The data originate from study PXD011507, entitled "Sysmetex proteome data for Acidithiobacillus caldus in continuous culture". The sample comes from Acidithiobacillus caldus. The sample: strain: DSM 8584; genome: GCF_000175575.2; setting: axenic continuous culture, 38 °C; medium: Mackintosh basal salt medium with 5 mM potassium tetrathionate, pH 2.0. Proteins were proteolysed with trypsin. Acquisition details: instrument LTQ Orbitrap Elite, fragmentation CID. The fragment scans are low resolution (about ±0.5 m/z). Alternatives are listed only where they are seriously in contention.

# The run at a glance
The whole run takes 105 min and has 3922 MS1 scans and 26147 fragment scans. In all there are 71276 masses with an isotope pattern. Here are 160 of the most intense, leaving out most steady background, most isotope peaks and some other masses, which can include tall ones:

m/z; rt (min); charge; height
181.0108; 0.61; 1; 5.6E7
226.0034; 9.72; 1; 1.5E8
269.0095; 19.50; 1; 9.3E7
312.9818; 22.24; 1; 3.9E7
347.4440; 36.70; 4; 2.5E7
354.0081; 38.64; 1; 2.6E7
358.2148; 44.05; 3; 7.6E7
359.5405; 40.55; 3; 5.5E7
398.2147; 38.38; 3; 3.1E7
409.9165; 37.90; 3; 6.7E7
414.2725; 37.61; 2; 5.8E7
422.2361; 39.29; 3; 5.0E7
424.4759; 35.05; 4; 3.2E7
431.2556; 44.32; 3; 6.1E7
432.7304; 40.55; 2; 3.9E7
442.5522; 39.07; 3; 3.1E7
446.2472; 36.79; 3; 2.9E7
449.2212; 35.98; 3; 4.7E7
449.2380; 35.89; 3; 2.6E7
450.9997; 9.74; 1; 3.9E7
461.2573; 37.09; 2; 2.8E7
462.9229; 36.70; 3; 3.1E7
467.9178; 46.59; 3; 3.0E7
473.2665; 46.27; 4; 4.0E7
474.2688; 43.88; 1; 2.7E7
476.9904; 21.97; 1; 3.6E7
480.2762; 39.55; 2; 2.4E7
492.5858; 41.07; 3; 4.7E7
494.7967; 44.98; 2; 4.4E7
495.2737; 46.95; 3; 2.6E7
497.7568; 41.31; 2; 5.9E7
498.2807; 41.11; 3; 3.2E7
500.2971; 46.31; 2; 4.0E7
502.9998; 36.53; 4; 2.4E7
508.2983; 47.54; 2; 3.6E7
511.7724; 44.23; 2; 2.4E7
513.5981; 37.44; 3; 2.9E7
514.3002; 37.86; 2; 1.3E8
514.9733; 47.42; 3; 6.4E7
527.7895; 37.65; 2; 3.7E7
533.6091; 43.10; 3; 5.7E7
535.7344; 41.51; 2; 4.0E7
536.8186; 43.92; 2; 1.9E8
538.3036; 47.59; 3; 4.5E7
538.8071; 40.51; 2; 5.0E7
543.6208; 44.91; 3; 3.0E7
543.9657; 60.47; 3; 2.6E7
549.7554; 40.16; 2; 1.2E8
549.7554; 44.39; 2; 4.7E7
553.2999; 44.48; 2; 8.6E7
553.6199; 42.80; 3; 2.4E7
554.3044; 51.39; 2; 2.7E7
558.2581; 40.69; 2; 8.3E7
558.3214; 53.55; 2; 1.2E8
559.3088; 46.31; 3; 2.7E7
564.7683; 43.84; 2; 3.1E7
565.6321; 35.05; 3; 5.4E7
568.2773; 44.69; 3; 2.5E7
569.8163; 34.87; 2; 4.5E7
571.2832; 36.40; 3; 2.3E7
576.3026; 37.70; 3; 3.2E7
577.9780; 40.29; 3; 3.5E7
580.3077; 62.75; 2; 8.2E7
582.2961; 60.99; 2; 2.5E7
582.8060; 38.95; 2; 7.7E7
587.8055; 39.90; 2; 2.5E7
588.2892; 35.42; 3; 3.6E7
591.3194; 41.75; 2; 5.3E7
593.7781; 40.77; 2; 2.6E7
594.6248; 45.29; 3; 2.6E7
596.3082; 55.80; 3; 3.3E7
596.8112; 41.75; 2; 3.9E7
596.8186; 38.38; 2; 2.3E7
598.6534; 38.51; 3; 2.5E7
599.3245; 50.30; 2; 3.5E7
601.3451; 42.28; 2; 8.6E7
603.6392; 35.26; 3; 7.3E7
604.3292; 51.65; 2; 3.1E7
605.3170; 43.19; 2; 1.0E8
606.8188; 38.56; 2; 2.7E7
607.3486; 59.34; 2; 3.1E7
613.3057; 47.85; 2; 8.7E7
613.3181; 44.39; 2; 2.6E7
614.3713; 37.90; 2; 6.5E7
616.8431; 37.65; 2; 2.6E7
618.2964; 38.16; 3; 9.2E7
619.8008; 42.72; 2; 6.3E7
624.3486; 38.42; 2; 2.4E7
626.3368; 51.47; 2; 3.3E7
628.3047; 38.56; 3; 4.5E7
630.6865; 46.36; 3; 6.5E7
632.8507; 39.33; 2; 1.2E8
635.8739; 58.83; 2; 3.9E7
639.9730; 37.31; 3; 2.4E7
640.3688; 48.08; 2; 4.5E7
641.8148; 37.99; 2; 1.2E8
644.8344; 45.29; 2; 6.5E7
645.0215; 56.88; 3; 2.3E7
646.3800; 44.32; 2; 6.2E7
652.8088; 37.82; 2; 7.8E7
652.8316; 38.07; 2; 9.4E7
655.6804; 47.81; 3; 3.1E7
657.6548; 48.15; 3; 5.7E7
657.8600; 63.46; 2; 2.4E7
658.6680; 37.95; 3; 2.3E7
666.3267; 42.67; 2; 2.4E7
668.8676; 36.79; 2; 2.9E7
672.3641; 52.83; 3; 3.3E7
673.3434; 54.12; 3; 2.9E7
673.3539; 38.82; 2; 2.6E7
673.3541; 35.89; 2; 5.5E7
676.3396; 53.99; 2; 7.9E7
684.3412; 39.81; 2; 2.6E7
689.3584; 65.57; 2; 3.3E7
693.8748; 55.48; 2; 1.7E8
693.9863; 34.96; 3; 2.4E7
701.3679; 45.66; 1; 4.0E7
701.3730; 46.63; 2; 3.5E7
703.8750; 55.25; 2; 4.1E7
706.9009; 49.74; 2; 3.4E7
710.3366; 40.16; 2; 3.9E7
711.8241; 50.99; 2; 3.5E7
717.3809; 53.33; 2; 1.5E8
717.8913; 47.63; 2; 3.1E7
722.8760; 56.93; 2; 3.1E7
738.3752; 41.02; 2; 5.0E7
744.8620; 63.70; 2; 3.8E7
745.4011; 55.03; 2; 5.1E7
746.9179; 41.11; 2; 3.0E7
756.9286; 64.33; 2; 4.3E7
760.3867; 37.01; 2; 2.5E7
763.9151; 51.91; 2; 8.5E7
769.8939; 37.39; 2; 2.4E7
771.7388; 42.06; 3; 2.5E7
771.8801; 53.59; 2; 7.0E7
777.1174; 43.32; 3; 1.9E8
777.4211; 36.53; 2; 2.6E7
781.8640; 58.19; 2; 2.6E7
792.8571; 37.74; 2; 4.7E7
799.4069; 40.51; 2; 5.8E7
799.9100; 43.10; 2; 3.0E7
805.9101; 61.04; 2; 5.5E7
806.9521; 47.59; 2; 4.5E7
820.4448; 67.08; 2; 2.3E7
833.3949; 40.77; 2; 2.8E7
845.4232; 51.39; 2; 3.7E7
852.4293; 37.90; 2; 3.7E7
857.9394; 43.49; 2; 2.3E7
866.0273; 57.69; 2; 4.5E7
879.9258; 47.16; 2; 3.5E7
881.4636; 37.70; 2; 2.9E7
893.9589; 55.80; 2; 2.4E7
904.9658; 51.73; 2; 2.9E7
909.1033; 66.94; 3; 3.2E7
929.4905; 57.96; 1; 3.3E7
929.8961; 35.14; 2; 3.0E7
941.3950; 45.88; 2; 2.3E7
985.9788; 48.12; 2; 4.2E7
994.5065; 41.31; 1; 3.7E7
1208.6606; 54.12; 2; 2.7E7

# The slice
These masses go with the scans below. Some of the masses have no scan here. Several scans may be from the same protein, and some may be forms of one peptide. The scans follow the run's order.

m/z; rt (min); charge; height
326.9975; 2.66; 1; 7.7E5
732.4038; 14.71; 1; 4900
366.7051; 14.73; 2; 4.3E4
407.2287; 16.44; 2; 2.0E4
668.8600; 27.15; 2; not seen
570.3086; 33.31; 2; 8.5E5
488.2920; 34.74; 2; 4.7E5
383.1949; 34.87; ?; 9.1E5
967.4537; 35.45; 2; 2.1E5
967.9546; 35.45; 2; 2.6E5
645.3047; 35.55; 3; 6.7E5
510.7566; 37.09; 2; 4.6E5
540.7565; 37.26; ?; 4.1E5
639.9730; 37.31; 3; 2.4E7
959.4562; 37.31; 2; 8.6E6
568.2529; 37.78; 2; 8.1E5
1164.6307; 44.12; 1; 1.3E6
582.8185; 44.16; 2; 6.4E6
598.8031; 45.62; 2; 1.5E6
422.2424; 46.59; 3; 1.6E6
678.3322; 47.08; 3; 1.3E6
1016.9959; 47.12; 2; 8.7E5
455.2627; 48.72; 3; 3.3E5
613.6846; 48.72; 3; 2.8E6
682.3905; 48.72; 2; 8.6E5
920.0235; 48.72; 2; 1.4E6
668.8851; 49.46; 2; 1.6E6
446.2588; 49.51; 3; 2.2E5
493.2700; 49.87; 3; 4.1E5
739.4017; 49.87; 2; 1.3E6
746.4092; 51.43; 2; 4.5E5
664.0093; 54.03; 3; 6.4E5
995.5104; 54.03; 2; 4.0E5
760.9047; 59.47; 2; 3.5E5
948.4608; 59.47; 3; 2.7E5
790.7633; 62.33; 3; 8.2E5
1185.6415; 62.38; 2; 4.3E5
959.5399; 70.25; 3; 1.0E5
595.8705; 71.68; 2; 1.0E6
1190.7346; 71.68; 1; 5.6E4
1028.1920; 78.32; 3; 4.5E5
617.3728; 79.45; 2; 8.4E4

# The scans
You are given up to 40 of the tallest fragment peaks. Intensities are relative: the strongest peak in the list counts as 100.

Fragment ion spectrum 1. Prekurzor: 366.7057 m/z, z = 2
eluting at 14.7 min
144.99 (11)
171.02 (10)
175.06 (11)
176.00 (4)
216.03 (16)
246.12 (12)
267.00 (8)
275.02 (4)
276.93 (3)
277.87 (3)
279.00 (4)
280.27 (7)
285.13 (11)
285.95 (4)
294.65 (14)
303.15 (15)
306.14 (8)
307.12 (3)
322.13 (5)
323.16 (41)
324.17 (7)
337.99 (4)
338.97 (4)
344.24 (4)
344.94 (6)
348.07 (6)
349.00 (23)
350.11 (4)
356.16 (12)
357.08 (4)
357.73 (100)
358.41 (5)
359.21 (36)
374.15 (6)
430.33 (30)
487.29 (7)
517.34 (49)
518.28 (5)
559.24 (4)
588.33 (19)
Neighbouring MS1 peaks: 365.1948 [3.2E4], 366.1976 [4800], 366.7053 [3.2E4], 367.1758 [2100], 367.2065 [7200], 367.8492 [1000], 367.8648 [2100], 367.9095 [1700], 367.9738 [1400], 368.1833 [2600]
Annotation: 357.73: parent-18^2+; 517.34: y5; 323.16: y7^2+; 359.21: y3; 430.33: y4; 588.33: y6; 216.03: b3; 303.15: b4; 294.65: y6^2+; 356.16: b5-18; 246.12: y2; 144.99: b2; 175.06: y1; 285.13: b4-18; 487.29: b6; 374.15: b5; 518.28: y5 isotope; 357.08: b5-18 isotope
Top hit: SGASAIAR
Match confidence: 99%
From: Acetolactate synthase small subunit (BAE30_09035, A0A1E7YUW3)

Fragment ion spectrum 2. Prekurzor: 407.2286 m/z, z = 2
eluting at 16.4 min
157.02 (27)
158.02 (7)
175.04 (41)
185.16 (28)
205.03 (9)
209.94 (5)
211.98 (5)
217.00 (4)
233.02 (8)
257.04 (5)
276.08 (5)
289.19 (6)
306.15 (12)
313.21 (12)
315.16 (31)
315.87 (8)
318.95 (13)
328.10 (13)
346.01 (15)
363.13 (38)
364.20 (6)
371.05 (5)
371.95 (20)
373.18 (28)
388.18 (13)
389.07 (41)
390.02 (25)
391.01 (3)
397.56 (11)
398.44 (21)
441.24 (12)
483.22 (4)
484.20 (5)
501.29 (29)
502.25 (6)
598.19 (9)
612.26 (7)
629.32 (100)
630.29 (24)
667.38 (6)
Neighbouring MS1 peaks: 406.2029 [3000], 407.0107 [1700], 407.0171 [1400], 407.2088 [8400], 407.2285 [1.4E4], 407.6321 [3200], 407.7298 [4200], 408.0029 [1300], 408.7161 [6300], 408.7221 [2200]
Annotation: 629.32: y5; 315.16: y5^2+; 501.29: y4; 185.16: b2; 373.18: y3; 630.29: y5 isotope; 398.44: parent-18^2+; 371.95: y6^2+; 441.24: b4; 313.21: b3; 612.26: y5-17; 667.38: b6; 502.25: y4 isotope; 484.20: y4-17; 276.08: y2; 483.22: y4-18
Top hit: ALQQPEK
Match confidence: 98%
From: Signal peptide peptidase SppA (BAE27_04915, A0A1E7YPD6)

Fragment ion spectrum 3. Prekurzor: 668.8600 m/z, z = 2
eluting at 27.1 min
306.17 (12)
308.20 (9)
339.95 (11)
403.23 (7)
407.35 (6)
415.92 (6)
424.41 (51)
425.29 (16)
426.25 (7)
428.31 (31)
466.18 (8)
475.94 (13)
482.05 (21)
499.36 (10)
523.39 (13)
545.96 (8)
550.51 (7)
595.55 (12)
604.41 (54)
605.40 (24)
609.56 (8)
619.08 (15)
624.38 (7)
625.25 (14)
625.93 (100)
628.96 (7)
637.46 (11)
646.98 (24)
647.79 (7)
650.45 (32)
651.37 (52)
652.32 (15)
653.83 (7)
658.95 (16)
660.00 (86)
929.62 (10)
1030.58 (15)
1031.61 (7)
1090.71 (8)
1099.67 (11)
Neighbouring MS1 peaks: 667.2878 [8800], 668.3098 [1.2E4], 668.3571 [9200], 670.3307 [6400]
Annotation: 619.08: y11^2+; 595.55: b11^2+; 1099.67: y10; 929.62: y8; 308.20: b3; 545.96: b10^2+; 1090.71: b10; 550.51: y10^2+; 407.35: b4
Top hit: VHAVGPDREEVK at M+1
Match confidence: 98%
From: Acetolactate synthase small subunit (BAE30_09035, A0A1E7YUW3)

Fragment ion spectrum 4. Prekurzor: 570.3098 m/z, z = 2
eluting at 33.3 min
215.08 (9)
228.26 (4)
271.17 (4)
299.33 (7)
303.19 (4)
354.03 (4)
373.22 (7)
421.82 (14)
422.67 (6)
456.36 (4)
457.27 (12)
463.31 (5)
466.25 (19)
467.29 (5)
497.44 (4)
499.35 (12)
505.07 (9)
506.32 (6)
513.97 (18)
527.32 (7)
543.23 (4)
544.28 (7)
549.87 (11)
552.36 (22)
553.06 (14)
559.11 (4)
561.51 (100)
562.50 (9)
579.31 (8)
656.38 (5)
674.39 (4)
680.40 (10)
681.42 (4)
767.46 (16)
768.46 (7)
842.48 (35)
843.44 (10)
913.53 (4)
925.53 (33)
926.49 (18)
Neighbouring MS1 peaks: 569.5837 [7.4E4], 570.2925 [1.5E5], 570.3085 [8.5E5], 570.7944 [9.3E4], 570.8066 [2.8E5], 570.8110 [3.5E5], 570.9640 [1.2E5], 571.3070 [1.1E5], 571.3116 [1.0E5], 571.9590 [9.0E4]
Annotation: 561.51: parent-18^2+; 925.53: y8; 466.25: y3; 926.49: y8 isotope; 513.97: y9^2+; 767.46: y6; 680.40: y5; 215.08: b2; 579.31: y4; 544.28: b6-17; 768.46: y6 isotope; 373.22: b4; 656.38: b7-18; 463.31: y8^2+; 467.29: y3 isotope; 303.19: y2; 543.23: b6-18; 674.39: b7; 681.42: y5 isotope
Top hit: ITGTSTLYQR
Match confidence: 99%
From: Small ribosomal subunit protein bS18 (rpsR, A0A1E7YXY1)

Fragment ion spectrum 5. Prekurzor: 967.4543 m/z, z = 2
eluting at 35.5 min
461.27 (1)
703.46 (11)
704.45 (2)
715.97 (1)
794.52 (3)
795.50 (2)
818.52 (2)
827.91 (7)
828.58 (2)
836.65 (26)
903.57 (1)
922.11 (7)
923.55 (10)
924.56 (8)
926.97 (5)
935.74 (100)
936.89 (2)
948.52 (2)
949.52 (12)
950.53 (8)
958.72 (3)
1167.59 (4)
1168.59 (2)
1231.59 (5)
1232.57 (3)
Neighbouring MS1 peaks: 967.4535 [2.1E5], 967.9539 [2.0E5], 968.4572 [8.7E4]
Annotation: 836.65: y14^2+; 703.46: y6; 1231.59: b10; 958.72: parent-18^2+; 704.45: y6 isotope; 818.52: y7; 461.27: y4
Top hit: M(ox)DQLPTREEDIEQASR
Match confidence: 90%
From: Transcriptional regulator (BAE27_14435, A0A1E7YT98)

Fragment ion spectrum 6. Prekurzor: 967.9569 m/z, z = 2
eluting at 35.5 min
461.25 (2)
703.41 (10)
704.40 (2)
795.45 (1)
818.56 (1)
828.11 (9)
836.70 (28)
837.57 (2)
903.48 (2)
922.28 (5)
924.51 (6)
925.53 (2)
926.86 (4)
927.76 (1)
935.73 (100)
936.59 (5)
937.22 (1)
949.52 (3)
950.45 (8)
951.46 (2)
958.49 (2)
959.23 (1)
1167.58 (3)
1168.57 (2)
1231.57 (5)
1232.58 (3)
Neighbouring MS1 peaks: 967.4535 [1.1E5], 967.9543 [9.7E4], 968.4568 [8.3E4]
Annotation: 836.70: y14^2+; 703.41: y6; 1231.57: b10; 704.40: y6 isotope; 958.49: parent-18^2+; 461.25: y4
Top hit: M(ox)DQLPTREEDIEQASR at M+1
Match confidence: 90%
From: Transcriptional regulator (BAE27_14435, A0A1E7YT98)

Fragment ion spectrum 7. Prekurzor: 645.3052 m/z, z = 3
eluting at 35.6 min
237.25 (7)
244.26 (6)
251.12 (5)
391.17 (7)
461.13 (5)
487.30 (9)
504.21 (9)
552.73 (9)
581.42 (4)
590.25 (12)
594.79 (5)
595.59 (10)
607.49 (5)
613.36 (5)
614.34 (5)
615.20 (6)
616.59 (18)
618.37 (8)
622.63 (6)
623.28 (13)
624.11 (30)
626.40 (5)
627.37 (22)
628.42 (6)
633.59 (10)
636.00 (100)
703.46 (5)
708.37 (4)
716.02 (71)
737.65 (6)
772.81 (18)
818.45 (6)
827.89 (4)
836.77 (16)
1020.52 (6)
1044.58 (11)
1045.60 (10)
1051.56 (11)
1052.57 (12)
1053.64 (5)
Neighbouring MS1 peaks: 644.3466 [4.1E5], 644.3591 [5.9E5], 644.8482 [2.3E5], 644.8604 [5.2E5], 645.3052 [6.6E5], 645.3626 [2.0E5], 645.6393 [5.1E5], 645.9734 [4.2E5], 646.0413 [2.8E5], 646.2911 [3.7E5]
Same neutral mass as scan 5, in a different charge state and at about the same time. Shared peaks include that scan's y4, y6 and y7.
Annotation: 716.02: y12^2+; 772.81: y13^2+; 616.59: b10^2+ or y10^2+; 836.77: y14^2+ or b14^2+; 590.25: y5; 504.21: b4; 487.30: b4-17; 391.17: b3; 737.65: b12^2+; 244.26: y2-18; 818.45: y7; 461.13: y4; 703.46: y6
Top hit: M(ox)DQLPTREEDIEQASR
Match confidence: 90%
From: Transcriptional regulator (BAE27_14435, A0A1E7YT98)

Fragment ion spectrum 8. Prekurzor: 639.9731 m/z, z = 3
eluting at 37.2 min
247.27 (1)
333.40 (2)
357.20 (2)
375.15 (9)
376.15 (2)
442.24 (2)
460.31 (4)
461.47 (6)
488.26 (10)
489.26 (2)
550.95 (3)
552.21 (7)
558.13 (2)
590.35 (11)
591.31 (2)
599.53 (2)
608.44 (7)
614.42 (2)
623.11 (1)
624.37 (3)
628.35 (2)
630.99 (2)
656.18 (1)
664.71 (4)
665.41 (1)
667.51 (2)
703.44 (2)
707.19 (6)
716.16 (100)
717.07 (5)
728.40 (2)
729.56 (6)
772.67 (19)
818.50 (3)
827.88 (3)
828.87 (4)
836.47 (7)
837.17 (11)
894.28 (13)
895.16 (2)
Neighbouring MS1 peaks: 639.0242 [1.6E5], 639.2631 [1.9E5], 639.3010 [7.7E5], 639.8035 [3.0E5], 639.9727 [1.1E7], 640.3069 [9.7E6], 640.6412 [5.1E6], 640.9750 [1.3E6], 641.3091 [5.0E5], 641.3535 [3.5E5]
Against scan 7, the neutral mass is about 16.00 Da lighter. The peaks in common include scan 7's y5, y6, y7, y12^2+ and y13^2+. Shifted by that mass, divided by the ion's charge: that scan's b3 to 375.15, b4 to 488.26, b12^2+ to 729.56.
Annotation: 716.16: y12^2+; 772.67: y13^2+; 894.28: y15^2+; 590.35: y5; 488.26: b4; 375.15: b3; 836.47: y14^2+; 729.56: b12^2+; 828.87: b14^2+; 460.31: a4; 550.95: b9^2+; 818.50: y7; 357.20: b3-18; 489.26: b4 isotope; 703.44: y6; 591.31: y5 isotope; 376.15: b3 isotope
Top hit: MDQLPTREEDIEQASR
Match confidence: 99%
From: Transcriptional regulator (BAE27_14435, A0A1E7YT98)

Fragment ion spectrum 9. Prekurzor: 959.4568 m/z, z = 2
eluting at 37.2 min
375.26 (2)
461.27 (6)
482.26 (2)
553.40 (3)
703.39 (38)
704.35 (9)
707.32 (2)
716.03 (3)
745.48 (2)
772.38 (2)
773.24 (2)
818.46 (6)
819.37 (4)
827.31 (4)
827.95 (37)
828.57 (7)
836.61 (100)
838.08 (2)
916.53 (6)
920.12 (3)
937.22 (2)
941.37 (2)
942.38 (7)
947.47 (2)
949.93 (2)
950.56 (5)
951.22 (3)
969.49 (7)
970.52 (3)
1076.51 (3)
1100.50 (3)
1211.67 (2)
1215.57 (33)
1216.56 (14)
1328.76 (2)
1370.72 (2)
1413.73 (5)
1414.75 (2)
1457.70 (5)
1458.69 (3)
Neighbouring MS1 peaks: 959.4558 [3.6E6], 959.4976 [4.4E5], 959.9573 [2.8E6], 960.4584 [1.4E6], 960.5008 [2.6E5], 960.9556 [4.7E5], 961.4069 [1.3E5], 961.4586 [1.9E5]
The same neutral mass as scan 8, at another charge and at about the same time. The peaks in common include scan 8's y6, y7, y12^2+ and y14^2+.
Annotation: 836.61: y14^2+; 703.39: y6; 1215.57: b10; 1216.56: b10 isotope; 704.35: y6 isotope; 461.27: y4; 818.46: y7; 1457.70: b12; 1413.73: y12-17; 950.56: parent-18^2+; 819.37: y7 isotope; 1100.50: b9; 716.03: y12^2+; 1076.51: y9; 1458.69: b12 isotope; 947.47: y8; 1414.75: y12-17 isotope
Top hit: MDQLPTREEDIEQASR
Match confidence: 99%
From: Transcriptional regulator (BAE27_14435, A0A1E7YT98)

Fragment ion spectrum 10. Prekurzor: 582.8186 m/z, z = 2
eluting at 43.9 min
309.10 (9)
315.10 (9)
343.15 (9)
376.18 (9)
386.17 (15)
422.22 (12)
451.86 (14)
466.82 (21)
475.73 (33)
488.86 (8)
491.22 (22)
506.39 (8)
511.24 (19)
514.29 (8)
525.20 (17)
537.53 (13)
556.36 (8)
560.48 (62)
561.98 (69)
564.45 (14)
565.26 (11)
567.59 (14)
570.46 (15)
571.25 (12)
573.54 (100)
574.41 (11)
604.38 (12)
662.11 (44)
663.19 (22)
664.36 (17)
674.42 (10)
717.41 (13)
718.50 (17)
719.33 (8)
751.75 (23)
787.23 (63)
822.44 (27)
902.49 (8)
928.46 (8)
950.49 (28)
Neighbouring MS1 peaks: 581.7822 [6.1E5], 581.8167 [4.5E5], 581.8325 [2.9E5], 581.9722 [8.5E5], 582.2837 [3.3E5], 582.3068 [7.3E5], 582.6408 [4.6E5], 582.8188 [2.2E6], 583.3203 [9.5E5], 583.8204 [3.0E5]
Annotation: 573.54: parent-18^2+; 475.73: y9^2+; 950.49: y9; 822.44: y8; 491.22: y5; 386.17: a4; 604.38: y6; 674.42: b6; 376.18: y7^2+; 343.15: b3
Top hit: TLQAFIGETGK
Match confidence: 99%
From: Small ribosomal subunit protein bS18 (rpsR, A0A1E7YXY1)

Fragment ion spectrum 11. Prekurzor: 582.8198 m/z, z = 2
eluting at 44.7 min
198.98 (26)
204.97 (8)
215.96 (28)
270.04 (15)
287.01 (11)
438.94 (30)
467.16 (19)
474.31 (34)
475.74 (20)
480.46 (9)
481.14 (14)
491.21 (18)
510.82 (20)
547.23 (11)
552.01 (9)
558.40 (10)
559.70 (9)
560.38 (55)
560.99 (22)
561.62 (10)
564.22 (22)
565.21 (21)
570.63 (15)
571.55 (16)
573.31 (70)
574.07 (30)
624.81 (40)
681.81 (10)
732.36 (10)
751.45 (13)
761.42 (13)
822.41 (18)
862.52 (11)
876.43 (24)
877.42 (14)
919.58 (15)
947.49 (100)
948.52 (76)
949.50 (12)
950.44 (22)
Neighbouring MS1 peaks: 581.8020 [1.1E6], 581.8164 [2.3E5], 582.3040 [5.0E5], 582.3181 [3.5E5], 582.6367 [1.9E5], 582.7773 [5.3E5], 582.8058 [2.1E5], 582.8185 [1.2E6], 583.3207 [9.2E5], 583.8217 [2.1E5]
Same precursor as scan 10. The peaks in common include that scan's y5, y8, y9 and y9^2+.
Annotation: 950.44: y9; 475.74: y9^2+; 491.21: y5; 822.41: y8; 751.45: y7
Top hit: TLQAFIGETGK
Match confidence: 99%
From: Small ribosomal subunit protein bS18 (rpsR, A0A1E7YXY1)

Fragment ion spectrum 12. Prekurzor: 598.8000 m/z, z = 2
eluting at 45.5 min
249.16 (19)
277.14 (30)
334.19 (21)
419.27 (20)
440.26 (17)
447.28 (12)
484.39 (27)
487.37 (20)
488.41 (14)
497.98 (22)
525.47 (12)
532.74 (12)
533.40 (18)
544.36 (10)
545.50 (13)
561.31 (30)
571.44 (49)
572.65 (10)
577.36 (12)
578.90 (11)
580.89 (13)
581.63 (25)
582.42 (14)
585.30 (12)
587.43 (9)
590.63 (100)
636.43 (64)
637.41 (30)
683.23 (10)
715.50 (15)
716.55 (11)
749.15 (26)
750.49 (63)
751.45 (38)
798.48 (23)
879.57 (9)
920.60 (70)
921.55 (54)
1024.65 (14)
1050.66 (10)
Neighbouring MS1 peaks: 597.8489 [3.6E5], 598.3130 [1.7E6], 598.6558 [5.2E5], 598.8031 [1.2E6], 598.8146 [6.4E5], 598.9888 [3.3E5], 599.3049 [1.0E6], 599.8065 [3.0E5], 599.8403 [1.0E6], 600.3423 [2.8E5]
Annotation: 920.60: y9; 636.43: y6; 750.49: y7; 751.45: y7 isotope; 637.41: y6 isotope; 561.31: b5; 277.14: b2; 798.48: b8-18; 334.19: b3; 419.27: a4; 249.16: a2; 447.28: b4; 525.47: y10^2+; 544.36: b5-17; 1050.66: b10
Top hit: FEGLNPTGSFK
Match confidence: 90%
From: Threonine synthase (BAE30_11230, A0A1E7YTQ0)

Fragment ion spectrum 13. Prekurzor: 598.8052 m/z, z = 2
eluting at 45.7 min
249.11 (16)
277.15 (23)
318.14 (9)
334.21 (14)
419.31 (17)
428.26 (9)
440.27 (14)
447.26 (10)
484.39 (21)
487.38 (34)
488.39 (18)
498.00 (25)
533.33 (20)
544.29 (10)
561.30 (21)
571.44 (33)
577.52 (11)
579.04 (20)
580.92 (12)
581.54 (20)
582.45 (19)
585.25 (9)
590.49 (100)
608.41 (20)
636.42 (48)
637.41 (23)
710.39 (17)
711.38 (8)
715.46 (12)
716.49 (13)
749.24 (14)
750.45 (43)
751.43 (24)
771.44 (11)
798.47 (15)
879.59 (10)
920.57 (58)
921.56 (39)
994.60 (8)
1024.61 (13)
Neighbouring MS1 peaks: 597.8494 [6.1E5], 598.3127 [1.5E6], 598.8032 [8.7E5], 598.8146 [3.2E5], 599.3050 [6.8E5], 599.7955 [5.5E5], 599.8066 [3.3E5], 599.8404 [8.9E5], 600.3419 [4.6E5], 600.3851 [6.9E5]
Same precursor as scan 12 and at about the same time. Recurring here: scan 12's b2, b3, b4, b5, y6, y7 and y9.
Annotation: 920.57: y9; 636.42: y6; 750.45: y7; 921.56: y9 isotope; 751.43: y7 isotope; 637.41: y6 isotope; 277.15: b2; 561.30: b5; 533.33: a5; 419.31: a4; 249.11: a2; 798.47: b8-18; 334.21: b3; 544.29: b5-17; 447.26: b4
Top hit: FEGLNPTGSFK
Match confidence: 90%
From: Threonine synthase (BAE30_11230, A0A1E7YTQ0)

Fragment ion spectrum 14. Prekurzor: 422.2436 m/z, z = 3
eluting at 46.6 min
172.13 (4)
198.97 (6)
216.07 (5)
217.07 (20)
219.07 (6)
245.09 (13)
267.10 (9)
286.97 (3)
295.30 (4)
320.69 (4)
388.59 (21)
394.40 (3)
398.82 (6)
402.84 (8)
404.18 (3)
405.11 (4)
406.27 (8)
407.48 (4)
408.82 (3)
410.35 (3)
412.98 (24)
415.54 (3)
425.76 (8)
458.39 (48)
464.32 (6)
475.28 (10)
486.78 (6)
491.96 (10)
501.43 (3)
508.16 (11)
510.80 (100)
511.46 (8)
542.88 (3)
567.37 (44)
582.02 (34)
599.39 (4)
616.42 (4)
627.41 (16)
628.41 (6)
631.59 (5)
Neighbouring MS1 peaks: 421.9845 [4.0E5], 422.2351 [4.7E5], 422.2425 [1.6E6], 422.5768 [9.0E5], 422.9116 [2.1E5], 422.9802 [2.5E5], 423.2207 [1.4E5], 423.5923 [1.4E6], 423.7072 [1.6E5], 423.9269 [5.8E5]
Annotation: 510.80: y10^2+; 567.37: y11^2+; 217.07: a2; 245.09: b2; 475.28: y9^2+; 425.76: y8^2+; 320.69: y6^2+
Top hit: MLAVPLHEIGGK
Match confidence: 90%
From: Porphobilinogen deaminase (hemC, A0A1E7YMY8)

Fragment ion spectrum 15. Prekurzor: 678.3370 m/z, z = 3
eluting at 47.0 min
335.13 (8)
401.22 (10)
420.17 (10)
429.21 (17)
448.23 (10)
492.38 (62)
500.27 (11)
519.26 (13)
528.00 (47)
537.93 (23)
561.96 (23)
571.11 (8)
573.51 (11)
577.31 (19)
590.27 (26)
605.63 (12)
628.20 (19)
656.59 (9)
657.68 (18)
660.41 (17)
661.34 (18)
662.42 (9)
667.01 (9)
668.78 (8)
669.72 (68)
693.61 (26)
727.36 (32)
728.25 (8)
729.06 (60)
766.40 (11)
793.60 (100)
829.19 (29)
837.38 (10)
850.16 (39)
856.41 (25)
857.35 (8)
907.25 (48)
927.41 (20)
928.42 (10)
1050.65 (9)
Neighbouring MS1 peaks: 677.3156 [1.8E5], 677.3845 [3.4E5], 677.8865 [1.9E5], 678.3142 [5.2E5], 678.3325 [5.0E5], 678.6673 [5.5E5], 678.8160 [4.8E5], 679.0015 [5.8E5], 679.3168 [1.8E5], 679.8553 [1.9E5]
Annotation: 793.60: y15^2+; 492.38: y9^2+; 729.06: y14^2+; 907.25: y17^2+; 528.00: y10^2+; 850.16: y16^2+; 693.61: y13^2+ or b13^2+; 628.20: y12^2+; 577.31: b5 or y11^2+; 448.23: b4; 1050.65: b10; 335.13: b3
Top hit: GYNIEAMTVAPTHDASISR
Match confidence: 90%
From: Acetolactate synthase small subunit (BAE30_09035, A0A1E7YUW3)

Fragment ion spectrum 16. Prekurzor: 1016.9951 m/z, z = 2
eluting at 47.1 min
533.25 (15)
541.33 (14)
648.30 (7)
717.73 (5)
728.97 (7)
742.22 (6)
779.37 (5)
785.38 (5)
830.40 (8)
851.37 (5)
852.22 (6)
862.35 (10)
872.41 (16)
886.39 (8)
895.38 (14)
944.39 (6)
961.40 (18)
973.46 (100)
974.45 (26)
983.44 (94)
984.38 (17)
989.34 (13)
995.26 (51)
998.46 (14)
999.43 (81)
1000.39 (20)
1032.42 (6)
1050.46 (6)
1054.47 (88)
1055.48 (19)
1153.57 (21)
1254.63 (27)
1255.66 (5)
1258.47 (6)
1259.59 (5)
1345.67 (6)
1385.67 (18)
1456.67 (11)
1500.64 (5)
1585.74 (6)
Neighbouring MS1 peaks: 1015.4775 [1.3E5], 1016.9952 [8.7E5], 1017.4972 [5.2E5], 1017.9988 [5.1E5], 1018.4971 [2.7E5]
Annotation: 983.44: y9; 1054.47: y10; 1254.63: y12; 1153.57: y11; 1055.48: y10 isotope; 1385.67: y13 or b13; 961.40: b9-18; 984.38: y9 isotope; 533.25: y5; 1456.67: y14; 862.35: b8-18; 886.39: y8; 728.97: y14^2+; 1585.74: y15; 1032.42: b10-18; 852.22: a8; 1050.46: b10; 779.37: b7; 785.38: y7; 1500.64: b14; 1255.66: y12 isotope
Top hit: GYNIEAMTVAPTHDASISR
Match confidence: 99%
From: Acetolactate synthase small subunit (BAE30_09035, A0A1E7YUW3)

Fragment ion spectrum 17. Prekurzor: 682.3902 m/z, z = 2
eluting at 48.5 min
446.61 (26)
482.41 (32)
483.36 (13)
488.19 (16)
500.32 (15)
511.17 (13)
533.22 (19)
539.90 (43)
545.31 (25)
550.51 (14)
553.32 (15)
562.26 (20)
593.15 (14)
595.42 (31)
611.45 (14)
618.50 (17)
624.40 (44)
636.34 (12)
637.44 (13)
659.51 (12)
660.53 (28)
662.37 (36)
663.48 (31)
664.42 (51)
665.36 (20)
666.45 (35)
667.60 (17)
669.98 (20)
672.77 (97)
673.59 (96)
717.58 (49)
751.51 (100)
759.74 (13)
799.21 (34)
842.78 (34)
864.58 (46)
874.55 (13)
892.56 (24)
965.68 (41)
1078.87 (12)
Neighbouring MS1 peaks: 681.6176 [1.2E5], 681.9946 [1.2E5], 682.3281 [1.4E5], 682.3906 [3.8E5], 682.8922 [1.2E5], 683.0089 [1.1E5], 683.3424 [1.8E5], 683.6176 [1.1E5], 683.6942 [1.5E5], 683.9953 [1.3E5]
Annotation: 751.51: y7; 864.58: y8; 539.90: y10^2+; 965.68: y9; 666.45: b7-18; 482.41: b5-18; 595.42: b6-18 or b12^2+; 446.61: y4; 667.60: b7-18 isotope; 500.32: b5; 483.36: b5-18 isotope; 1078.87: y10
Top hit: DGILTIAPHGTLR
Match confidence: 99%
From: Signal peptide peptidase SppA (BAE27_04915, A0A1E7YPD6)

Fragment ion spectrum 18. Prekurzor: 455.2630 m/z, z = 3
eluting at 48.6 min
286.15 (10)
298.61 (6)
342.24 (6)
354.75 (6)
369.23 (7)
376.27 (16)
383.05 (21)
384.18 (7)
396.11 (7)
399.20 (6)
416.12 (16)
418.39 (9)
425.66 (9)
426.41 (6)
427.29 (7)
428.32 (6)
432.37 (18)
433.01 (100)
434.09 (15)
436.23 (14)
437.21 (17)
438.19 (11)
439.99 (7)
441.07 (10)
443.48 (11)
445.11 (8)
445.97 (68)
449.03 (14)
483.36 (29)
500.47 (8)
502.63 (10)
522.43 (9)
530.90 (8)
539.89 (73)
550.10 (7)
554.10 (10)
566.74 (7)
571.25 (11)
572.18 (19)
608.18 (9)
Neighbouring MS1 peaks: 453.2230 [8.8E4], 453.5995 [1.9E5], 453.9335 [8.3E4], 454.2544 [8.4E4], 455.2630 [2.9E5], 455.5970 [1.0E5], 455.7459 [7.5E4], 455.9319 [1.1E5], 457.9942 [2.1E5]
Annotation: 433.01: y8^2+; 539.89: y10^2+; 445.97: y4; 483.36: y9^2+; 376.27: y7^2+; 286.15: b3; 500.47: b5; 399.20: b4
Top hit: DGILTIAPHGTLR
Match confidence: 90%
From: Signal peptide peptidase SppA (BAE27_04915, A0A1E7YPD6)

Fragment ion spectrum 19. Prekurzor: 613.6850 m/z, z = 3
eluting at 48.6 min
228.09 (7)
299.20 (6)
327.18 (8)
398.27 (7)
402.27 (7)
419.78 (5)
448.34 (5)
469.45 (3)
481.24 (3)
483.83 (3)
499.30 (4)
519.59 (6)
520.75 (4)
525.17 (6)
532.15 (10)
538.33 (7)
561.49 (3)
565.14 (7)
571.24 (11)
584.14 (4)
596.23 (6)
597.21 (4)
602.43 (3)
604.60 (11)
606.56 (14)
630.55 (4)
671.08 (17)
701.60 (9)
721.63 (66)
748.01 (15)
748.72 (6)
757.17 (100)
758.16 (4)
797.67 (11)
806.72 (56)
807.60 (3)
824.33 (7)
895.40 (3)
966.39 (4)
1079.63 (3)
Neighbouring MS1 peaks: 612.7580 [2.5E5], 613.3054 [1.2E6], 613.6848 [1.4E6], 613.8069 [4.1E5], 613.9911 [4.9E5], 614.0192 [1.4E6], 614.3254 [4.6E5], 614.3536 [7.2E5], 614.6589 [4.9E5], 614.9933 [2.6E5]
Annotation: 757.17: y14^2+; 721.63: y13^2+; 806.72: y15^2+; 671.08: y12^2+; 748.01: y14-18^2+; 606.56: y11^2+; 797.67: y15-18^2+; 571.24: y16^3+; 532.15: y15-18^3+; 327.18: b4; 228.09: b3; 299.20: a4; 499.30: b6; 602.43: y5
Top hit: AGVVATEPTVAQLDALRK
Match confidence: 90%
From: Signal peptide peptidase SppA (BAE27_04915, A0A1E7YPD6)

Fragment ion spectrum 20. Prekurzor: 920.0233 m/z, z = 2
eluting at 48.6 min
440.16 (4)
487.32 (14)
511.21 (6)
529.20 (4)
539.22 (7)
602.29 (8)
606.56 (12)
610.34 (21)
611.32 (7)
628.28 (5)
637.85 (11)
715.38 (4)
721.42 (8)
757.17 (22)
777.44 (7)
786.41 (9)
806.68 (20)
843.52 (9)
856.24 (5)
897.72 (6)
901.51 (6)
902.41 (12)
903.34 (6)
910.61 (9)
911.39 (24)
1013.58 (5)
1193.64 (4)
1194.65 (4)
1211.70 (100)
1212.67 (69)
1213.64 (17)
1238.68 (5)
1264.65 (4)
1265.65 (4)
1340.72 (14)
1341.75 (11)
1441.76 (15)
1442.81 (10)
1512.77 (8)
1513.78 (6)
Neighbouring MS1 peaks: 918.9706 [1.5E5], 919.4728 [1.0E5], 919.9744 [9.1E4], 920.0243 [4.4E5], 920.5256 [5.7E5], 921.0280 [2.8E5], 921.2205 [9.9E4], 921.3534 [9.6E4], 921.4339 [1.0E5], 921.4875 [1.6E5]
The same neutral mass as scan 19, at another charge and at about the same time. Recurring here: that scan's y5, y11^2+, y13^2+, y14^2+ and y15^2+.
Annotation: 1211.70: y11; 1212.67: y11 isotope; 757.17: y14^2+; 610.34: b7-18; 806.68: y15^2+; 1441.76: y13; 1340.72: y12; 487.32: y4; 606.56: y11^2+; 1341.75: y12 isotope; 1442.81: y13 isotope; 843.52: y7; 602.29: y5; 1512.77: y14; 721.42: y13^2+; 1513.78: y14 isotope; 628.28: b7; 1013.58: y9; 856.24: y16^2+; 1194.65: y11-17; 715.38: y6; 1193.64: y11-18
Top hit: AGVVATEPTVAQLDALRK
Match confidence: 99%
From: Signal peptide peptidase SppA (BAE27_04915, A0A1E7YPD6)

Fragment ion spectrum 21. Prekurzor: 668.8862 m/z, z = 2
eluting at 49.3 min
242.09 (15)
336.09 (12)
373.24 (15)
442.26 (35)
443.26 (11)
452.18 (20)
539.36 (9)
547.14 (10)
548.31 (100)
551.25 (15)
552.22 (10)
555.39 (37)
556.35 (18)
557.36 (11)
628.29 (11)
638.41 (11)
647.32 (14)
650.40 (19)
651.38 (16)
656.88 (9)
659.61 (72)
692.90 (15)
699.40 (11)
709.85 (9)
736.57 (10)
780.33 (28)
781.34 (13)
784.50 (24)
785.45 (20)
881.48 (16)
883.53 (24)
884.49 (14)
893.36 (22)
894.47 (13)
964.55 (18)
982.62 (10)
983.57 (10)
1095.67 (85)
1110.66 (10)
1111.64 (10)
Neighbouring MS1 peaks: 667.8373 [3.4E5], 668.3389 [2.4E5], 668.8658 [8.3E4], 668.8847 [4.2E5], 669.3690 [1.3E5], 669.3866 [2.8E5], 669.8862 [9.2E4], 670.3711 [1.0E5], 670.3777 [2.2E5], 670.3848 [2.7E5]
Annotation: 548.31: y11^2+; 1095.67: y11; 659.61: parent-18^2+; 780.33: b8; 964.55: b10; 242.09: b2; 373.24: y3; 781.34: b8 isotope; 638.41: b6; 628.29: y6; 699.40: y7; 539.36: b5
Top hit: IQPEAVAAAITPR
Match confidence: 99%
From: Erythromycin biosynthesis sensory transduction protein eryC1 (BAE27_12695, A0A1E7YK44)

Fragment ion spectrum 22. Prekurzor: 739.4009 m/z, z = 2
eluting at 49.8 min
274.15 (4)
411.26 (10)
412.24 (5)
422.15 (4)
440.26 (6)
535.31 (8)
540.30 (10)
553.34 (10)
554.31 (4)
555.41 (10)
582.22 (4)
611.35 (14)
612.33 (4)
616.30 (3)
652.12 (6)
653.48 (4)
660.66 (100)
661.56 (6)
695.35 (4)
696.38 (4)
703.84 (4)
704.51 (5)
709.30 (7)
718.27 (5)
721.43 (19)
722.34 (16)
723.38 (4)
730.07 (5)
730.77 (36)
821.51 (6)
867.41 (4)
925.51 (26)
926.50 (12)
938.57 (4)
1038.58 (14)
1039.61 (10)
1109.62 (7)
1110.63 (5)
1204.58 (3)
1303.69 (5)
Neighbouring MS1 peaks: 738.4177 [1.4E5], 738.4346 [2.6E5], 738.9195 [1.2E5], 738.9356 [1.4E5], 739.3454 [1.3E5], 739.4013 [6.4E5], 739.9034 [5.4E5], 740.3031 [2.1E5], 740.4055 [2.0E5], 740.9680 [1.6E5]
Annotation: 660.66: y11^2+; 730.77: parent-18^2+; 925.51: y7; 721.43: b7-18 or y6-18; 1038.58: y8; 611.35: y5; 926.50: y7 isotope; 555.41: y9^2+; 1039.61: y8 isotope; 553.34: b6; 411.26: y3; 540.30: y4; 535.31: b6-18; 1109.62: y9; 440.26: b5; 1110.63: y9 isotope; 1303.69: b12; 703.84: y12^2+; 422.15: b5-18; 554.31: b6 isotope; 938.57: b9; 274.15: y2; 867.41: b8; 612.33: y5 isotope; 1204.58: b11
Top hit: ASPLALWQAEHVR
Match confidence: 99%
From: Porphobilinogen deaminase (hemC, A0A1E7YMY8)

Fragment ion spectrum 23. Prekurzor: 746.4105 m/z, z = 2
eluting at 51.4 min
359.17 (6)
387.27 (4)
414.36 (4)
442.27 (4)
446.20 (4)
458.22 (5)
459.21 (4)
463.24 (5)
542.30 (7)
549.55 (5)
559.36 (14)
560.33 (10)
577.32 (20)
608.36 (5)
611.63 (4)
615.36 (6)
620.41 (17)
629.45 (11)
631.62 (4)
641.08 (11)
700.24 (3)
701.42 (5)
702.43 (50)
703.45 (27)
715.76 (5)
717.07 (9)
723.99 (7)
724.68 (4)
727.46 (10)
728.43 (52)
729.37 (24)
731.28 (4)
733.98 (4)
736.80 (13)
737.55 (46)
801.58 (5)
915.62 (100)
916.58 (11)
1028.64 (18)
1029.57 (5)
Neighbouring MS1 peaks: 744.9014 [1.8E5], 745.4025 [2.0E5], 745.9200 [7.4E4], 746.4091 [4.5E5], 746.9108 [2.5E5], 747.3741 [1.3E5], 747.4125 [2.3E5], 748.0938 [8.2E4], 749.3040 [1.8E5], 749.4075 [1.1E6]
Annotation: 915.62: y8; 737.55: parent-18^2+; 577.32: b5; 1028.64: y9; 620.41: y11-18^2+; 559.36: b5-18 or y5-17; 629.45: y11^2+; 463.24: y4; 1029.57: b9; 458.22: y8^2+; 446.20: b4-18
Top hit: YATQLPELIQTSK
Match confidence: 90%
From: Signal peptide peptidase SppA (BAE27_04915, A0A1E7YPD6)

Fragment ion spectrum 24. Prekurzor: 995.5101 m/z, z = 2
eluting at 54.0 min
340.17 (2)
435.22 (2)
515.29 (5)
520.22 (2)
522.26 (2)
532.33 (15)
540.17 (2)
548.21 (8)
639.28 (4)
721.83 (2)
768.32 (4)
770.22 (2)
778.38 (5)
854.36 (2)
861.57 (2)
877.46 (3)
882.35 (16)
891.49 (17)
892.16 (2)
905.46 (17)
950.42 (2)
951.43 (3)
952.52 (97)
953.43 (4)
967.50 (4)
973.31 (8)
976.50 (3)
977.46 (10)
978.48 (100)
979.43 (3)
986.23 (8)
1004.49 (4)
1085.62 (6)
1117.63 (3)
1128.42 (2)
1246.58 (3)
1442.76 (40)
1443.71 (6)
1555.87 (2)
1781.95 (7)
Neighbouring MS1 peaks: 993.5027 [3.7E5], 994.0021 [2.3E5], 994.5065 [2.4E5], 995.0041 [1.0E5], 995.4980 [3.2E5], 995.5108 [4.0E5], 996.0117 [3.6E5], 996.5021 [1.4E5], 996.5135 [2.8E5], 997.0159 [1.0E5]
Annotation: 1442.76: y13; 905.46: y8; 891.49: y16^2+; 882.35: y16-18^2+; 986.23: parent-18^2+; 548.21: b5; 1781.95: y16; 1443.71: y13 isotope; 1085.62: b10; 778.38: y14^2+; 1004.49: y9; 1117.63: y10; 1246.58: y11; 721.83: y13^2+; 1555.87: y14; 435.22: b4; 520.22: a5
Top hit: AHPEIPVEIVPMTTQGDR
Match confidence: 90%
From: Porphobilinogen deaminase (hemC, A0A1E7YMY8)

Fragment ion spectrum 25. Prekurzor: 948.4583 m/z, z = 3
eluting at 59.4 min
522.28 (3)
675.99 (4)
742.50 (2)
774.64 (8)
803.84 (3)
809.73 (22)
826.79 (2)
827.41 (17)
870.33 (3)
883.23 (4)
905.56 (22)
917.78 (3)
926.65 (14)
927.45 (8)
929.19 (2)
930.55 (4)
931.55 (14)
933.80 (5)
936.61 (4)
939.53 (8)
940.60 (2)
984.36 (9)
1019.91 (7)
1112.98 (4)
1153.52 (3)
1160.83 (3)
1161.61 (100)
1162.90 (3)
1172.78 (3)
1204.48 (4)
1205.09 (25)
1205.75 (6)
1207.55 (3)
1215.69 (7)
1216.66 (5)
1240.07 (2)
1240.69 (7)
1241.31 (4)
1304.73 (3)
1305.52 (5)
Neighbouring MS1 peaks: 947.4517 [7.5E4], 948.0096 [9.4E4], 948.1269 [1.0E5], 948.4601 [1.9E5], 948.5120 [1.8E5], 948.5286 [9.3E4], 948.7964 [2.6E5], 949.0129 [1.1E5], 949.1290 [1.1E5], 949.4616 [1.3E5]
Annotation: 1161.61: y21^2+; 1205.09: y22^2+; 809.73: y15^2+; 905.56: y8-18; 827.41: y23^3+; 926.65: y17^2+; 984.36: y18^2+; 1240.69: y23^2+; 1019.91: y19^2+; 1112.98: y20^2+; 1207.55: b11-18; 522.28: b5
Top hit: YAEASPWADSFPGLGQN(deam)QAQDVVVHR
Match confidence: 25%
Could also be: YAEASPWADSFPGLGQNQ(deam)AQDVVVHR (prob. 20%); YAEASPWADSFPGLGQ(deam)NQAQDVVVHR (prob. 20%); YAEASPWADSFPGLGQNQAQ(deam)DVVVHR (prob. 20%)
These differ only in where the modification sits.
From: Signal peptide peptidase SppA (BAE27_04915, A0A1E7YPD6), if the peptide is right

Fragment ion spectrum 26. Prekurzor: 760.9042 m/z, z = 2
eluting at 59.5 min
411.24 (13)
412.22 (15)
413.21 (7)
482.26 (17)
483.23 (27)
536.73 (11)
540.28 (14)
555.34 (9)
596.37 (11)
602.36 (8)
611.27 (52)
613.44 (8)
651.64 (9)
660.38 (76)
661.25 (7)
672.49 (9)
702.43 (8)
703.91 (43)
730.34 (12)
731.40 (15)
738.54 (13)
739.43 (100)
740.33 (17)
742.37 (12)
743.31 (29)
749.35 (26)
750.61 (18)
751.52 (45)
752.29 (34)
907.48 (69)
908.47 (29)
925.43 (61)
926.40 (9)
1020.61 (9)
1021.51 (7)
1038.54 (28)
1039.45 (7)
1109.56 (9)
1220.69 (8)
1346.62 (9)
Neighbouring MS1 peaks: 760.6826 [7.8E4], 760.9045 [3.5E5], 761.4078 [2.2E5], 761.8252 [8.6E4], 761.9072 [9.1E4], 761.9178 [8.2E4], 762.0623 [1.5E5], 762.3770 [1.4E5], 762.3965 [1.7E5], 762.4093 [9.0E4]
Relative to scan 22, this peptide measures about 43.01 Da heavier. Shared peaks include that scan's y4, y5, y7, y8, y9, y9^2+, y11^2+ and y12^2+. Shifted by that mass: that scan's b5 to 483.23, b6 to 596.37, b12 to 1346.62.
Annotation: 739.43: y6; 660.38: y11^2+; 925.43: y7; 611.27: y5; 751.52: parent-18^2+; 703.91: y12^2+; 1038.54: y8; 483.23: b5; 740.33: y6 isotope; 412.22: b4; 540.28: y4; 411.24: y3; 596.37: b6; 1109.56: y9; 555.34: y9^2+; 926.40: y7 isotope; 1020.61: y8-18; 1346.62: b12; 1039.45: y8 isotope
Top hit: (carb)-ASPLALWQAEHVR
Match confidence: 85%
From: Porphobilinogen deaminase (hemC, A0A1E7YMY8)

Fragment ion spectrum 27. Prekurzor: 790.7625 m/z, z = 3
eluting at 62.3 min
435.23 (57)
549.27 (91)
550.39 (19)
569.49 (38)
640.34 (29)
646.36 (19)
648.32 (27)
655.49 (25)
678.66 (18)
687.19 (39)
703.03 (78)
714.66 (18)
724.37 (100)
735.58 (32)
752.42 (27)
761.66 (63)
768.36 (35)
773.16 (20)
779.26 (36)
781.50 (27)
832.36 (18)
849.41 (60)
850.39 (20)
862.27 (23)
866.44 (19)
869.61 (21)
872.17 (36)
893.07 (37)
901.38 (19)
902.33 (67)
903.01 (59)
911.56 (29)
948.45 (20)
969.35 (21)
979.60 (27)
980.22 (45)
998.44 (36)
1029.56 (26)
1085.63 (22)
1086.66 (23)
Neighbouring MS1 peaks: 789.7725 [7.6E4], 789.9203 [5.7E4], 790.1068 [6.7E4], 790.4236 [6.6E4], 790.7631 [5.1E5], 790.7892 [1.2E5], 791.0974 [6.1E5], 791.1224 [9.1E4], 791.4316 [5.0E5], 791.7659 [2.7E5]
Annotation: 549.27: y4; 703.03: b13-18^2+; 761.66: b14^2+; 849.41: y7; 435.23: y3; 687.19: y12^2+; 998.44: b9; 768.36: b7; 640.34: b6; 911.56: b17^2+; 752.42: b14-18^2+; 648.32: y5; 655.49: b12^2+; 862.27: b16^2+; 869.61: b8; 948.45: y8; 850.39: y7 isotope; 646.36: b12-18^2+; 901.38: y16^2+; 866.44: y15^2+; 550.39: y4 isotope; 832.36: y7-17
Top hit: IVQEVAQTEPITLVNSVNPYR
Match confidence: 99%
From: Threonine synthase (BAE30_11230, A0A1E7YTQ0)

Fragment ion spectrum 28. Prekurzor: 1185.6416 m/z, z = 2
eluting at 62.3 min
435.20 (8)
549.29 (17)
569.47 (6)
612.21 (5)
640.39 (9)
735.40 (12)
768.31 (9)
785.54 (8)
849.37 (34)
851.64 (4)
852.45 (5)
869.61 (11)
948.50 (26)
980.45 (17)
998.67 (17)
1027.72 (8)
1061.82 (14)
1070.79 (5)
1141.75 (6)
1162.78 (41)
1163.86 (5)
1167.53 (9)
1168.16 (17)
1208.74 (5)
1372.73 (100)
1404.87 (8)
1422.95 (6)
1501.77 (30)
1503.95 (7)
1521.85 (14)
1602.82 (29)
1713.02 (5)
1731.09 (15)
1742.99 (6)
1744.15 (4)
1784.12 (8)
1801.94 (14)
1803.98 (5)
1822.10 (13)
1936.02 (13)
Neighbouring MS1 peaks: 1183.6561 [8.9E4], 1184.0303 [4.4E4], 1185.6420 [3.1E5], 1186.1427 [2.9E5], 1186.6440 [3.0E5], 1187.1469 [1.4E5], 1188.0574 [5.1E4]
The same neutral mass as scan 27, at another charge and at about the same time. Recurring here: that scan's b6, b7, b8, b9, y3, y4, y7 and y8.
Annotation: 1372.73: y12; 1162.78: y10; 849.37: y7; 1501.77: y13; 1602.82: y14; 948.50: y8; 549.29: y4; 998.67: b9; 980.45: b9-18; 1731.09: y15; 1801.94: y16; 1521.85: b14; 1936.02: b18; 1822.10: b17; 735.40: y6; 869.61: b8; 768.31: b7; 640.39: b6; 1404.87: b13-18; 435.20: y3; 1503.95: b14-18; 1422.95: b13; 569.47: b5; 852.45: b8-17; 1803.98: b17-18; 1713.02: y15-18; 1208.74: b11; 1070.79: y19-18^2+; 1163.86: y10 isotope; 851.64: b8-18
Top hit: IVQEVAQTEPITLVNSVNPYR
Match confidence: 99%
From: Threonine synthase (BAE30_11230, A0A1E7YTQ0)

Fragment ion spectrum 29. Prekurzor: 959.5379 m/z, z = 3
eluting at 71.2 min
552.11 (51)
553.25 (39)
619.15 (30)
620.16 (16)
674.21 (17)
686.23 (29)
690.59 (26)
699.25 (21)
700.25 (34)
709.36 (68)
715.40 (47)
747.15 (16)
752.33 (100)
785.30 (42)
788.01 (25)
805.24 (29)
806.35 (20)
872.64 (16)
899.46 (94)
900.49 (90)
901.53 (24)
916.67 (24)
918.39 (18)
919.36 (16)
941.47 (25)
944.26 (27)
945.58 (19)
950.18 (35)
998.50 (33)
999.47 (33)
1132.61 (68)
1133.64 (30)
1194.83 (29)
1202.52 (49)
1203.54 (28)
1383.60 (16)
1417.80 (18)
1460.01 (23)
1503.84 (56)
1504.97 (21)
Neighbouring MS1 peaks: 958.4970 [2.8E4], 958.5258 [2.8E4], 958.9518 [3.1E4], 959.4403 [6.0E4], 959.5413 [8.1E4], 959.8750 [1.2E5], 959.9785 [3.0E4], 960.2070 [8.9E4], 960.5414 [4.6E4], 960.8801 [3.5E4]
Annotation: 1202.52: y10; 998.50: b9-18; 1194.83: b22^2+; 1203.54: y10 isotope; 674.21: b13^2+
Top hit: IVLFVDEVTGSGEGLRIVRSM(ox)IQLAR at M+2
Match confidence: 35%
From: Helicase C-terminal domain-containing protein (BAE30_08005, A0A1E7YVK7), if the peptide is right

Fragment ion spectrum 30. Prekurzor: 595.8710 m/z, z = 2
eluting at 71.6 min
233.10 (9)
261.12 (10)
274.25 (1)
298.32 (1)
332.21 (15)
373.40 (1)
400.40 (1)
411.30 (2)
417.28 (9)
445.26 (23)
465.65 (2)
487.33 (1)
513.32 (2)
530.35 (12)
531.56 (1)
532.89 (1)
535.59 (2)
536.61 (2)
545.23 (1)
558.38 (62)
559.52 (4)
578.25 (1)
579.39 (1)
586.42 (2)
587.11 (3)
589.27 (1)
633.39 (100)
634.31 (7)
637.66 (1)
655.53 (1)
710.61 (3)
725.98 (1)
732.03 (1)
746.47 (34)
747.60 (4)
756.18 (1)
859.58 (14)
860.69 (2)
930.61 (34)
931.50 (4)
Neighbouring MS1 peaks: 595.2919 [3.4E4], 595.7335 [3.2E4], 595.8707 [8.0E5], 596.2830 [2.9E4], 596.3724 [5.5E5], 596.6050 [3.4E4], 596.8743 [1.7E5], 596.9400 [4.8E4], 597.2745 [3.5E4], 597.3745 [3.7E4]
Annotation: 633.39: y5; 558.38: b5; 746.47: y6; 930.61: y8; 445.26: b4; 332.21: b3; 859.58: y7; 530.35: a5; 261.12: b2; 233.10: a2; 417.28: a4; 634.31: y5 isotope; 931.50: y8 isotope; 559.52: b5 isotope; 747.60: y6 isotope; 587.11: parent-18^2+; 860.69: y7 isotope
Top hit: FLALLPYVVR
Match confidence: 99%
From: Small ribosomal subunit protein bS18 (rpsR, A0A1E7YXY1)

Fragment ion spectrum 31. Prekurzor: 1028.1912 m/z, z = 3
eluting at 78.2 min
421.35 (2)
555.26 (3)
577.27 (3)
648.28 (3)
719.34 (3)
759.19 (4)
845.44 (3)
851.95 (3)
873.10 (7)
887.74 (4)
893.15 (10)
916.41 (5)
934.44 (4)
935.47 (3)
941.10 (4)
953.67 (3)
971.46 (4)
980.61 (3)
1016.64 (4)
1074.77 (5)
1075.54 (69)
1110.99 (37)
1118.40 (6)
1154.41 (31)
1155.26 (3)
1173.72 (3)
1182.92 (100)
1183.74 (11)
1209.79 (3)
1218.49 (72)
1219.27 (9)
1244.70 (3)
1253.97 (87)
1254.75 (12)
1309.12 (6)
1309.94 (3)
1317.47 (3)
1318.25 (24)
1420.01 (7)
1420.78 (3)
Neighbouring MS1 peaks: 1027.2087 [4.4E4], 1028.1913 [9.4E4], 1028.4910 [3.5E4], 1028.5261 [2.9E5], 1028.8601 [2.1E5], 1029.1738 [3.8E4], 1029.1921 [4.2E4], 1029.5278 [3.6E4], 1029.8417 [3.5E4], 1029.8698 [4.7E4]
Annotation: 1182.92: y22^2+; 1253.97: y24^2+; 1218.49: y23^2+; 1075.54: y19^2+; 1110.99: y20^2+; 1154.41: y21^2+; 916.41: b10-18; 887.74: y16^2+; 934.44: b10; 971.46: y9; 648.28: b6; 719.34: b7; 1244.70: y24-18^2+; 1173.72: y22-18^2+; 577.27: b5; 845.44: b9-18; 851.95: y15^2+
Top hit: MLGFQAAGSAPFMAGEFIREPETIATAIR
Match confidence: 90%
From: Threonine synthase (BAE30_11230, A0A1E7YTQ0)

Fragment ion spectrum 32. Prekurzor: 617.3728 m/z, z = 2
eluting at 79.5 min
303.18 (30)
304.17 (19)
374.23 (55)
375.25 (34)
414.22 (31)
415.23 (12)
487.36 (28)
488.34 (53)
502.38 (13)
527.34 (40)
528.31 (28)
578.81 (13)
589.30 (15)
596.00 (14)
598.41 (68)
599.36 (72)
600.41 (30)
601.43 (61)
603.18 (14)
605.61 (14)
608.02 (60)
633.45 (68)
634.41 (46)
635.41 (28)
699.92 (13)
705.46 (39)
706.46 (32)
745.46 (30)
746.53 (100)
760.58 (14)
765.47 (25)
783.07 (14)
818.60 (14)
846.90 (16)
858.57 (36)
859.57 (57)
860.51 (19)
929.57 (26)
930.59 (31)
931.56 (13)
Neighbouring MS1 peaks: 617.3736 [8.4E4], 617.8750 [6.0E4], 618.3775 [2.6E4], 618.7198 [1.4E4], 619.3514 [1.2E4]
Annotation: 746.53: y6; 633.45: y5; 601.43: b5; 859.57: y7; 374.23: y6^2+; 488.34: b4; 930.59: y8; 304.17: b2; 860.51: y7 isotope; 931.56: y8 isotope
Top hit: (carb)-FLALLPYVVR
Match confidence: 35%
From: Small ribosomal subunit protein bS18 (rpsR, A0A1E7YXY1), if the peptide is right

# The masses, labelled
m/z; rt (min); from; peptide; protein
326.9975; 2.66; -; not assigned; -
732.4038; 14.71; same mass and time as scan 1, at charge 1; SGASAIAR; Acetolactate synthase small subunit (A0A1E7YUW3)
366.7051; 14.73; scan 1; SGASAIAR; Acetolactate synthase small subunit (A0A1E7YUW3)
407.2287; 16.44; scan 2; ALQQPEK; Signal peptide peptidase SppA (A0A1E7YPD6)
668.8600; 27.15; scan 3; VHAVGPDREEVK at M+1; Acetolactate synthase small subunit (A0A1E7YUW3)
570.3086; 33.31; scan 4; ITGTSTLYQR; rpsR
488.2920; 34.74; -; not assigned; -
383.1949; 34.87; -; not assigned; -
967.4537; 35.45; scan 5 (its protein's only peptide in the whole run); M(ox)DQLPTREEDIEQASR; Transcriptional regulator (A0A1E7YT98) (rests on one peptide)
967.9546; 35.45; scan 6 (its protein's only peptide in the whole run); M(ox)DQLPTREEDIEQASR at M+1; Transcriptional regulator (A0A1E7YT98) (rests on one peptide)
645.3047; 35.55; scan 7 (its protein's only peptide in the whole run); M(ox)DQLPTREEDIEQASR; Transcriptional regulator (A0A1E7YT98) (rests on one peptide)
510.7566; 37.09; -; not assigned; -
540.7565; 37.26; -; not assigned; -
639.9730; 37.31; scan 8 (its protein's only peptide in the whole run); MDQLPTREEDIEQASR; Transcriptional regulator (A0A1E7YT98) (rests on one peptide)
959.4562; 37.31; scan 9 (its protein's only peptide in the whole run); MDQLPTREEDIEQASR; Transcriptional regulator (A0A1E7YT98) (rests on one peptide)
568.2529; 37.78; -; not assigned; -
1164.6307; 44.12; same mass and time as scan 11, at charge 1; TLQAFIGETGK; rpsR
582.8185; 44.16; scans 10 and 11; TLQAFIGETGK; rpsR
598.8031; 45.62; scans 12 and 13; FEGLNPTGSFK; Threonine synthase (A0A1E7YTQ0)
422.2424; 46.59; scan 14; MLAVPLHEIGGK; hemC
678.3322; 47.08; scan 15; GYNIEAMTVAPTHDASISR; Acetolactate synthase small subunit (A0A1E7YUW3)
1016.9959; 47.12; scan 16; GYNIEAMTVAPTHDASISR; Acetolactate synthase small subunit (A0A1E7YUW3)
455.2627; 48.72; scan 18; DGILTIAPHGTLR; Signal peptide peptidase SppA (A0A1E7YPD6)
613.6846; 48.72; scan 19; AGVVATEPTVAQLDALRK; Signal peptide peptidase SppA (A0A1E7YPD6)
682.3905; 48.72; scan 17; DGILTIAPHGTLR; Signal peptide peptidase SppA (A0A1E7YPD6)
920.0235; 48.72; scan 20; AGVVATEPTVAQLDALRK; Signal peptide peptidase SppA (A0A1E7YPD6)
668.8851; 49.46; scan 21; IQPEAVAAAITPR; Erythromycin biosynthesis sensory transduction protein eryC1 (A0A1E7YK44)
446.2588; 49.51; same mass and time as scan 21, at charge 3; IQPEAVAAAITPR; Erythromycin biosynthesis sensory transduction protein eryC1 (A0A1E7YK44)
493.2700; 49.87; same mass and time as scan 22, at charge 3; ASPLALWQAEHVR; hemC
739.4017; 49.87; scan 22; ASPLALWQAEHVR; hemC
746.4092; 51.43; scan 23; YATQLPELIQTSK; Signal peptide peptidase SppA (A0A1E7YPD6)
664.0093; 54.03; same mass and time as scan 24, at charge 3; AHPEIPVEIVPMTTQGDR; hemC
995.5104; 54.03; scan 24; AHPEIPVEIVPMTTQGDR; hemC
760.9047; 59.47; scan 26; (carb)-ASPLALWQAEHVR; hemC
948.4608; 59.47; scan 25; YAEASPWADSFPGLGQN(deam)QAQDVVVHR (only a guess); Signal peptide peptidase SppA (A0A1E7YPD6), if the peptide is right
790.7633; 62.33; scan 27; IVQEVAQTEPITLVNSVNPYR; Threonine synthase (A0A1E7YTQ0)
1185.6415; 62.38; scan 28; IVQEVAQTEPITLVNSVNPYR; Threonine synthase (A0A1E7YTQ0)
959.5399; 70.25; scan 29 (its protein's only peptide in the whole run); IVLFVDEVTGSGEGLRIVRSM(ox)IQLAR at M+2 (only a guess); Helicase C-terminal domain-containing protein (A0A1E7YVK7), if the peptide is right (rests on one peptide)
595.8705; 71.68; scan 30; FLALLPYVVR; rpsR
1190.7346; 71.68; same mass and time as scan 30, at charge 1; FLALLPYVVR; rpsR
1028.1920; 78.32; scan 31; MLGFQAAGSAPFMAGEFIREPETIATAIR; Threonine synthase (A0A1E7YTQ0)
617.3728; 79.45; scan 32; (carb)-FLALLPYVVR (only a guess); rpsR, if the peptide is right

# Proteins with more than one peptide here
- Scans 1, 3, 15 and 16: 3 peptides of Acetolactate synthase small subunit (BAE30_09035, A0A1E7YUW3). These scans cover residues 30-48, 94-105 and 152-159 of its 164 residues.
- Scans 2, 17, 18, 19, 20 and 23: 4 peptides of Signal peptide peptidase SppA (BAE27_04915, A0A1E7YPD6). These scans cover residues 51-63, 247-259, 288-294 and 336-353 of its 611 residues. Scan 25 may belong here too.
- Scans 4, 10, 11 and 30: 3 peptides of Small ribosomal subunit protein bS18 (rpsR, A0A1E7YXY1). These scans cover residues 8-18, 24-33 and 44-53 of its 53 residues. Scan 32 may belong here too.
- Scans 12, 13, 27, 28 and 31: 3 peptides of Threonine synthase (BAE30_11230, A0A1E7YTQ0). These scans cover residues 53-63, 142-162 and 239-267 of its 333 residues.
- Scans 14, 22, 24 and 26: 3 peptides of Porphobilinogen deaminase (hemC, A0A1E7YMY8). These scans cover residues 16-28 and 34-63 of its 311 residues.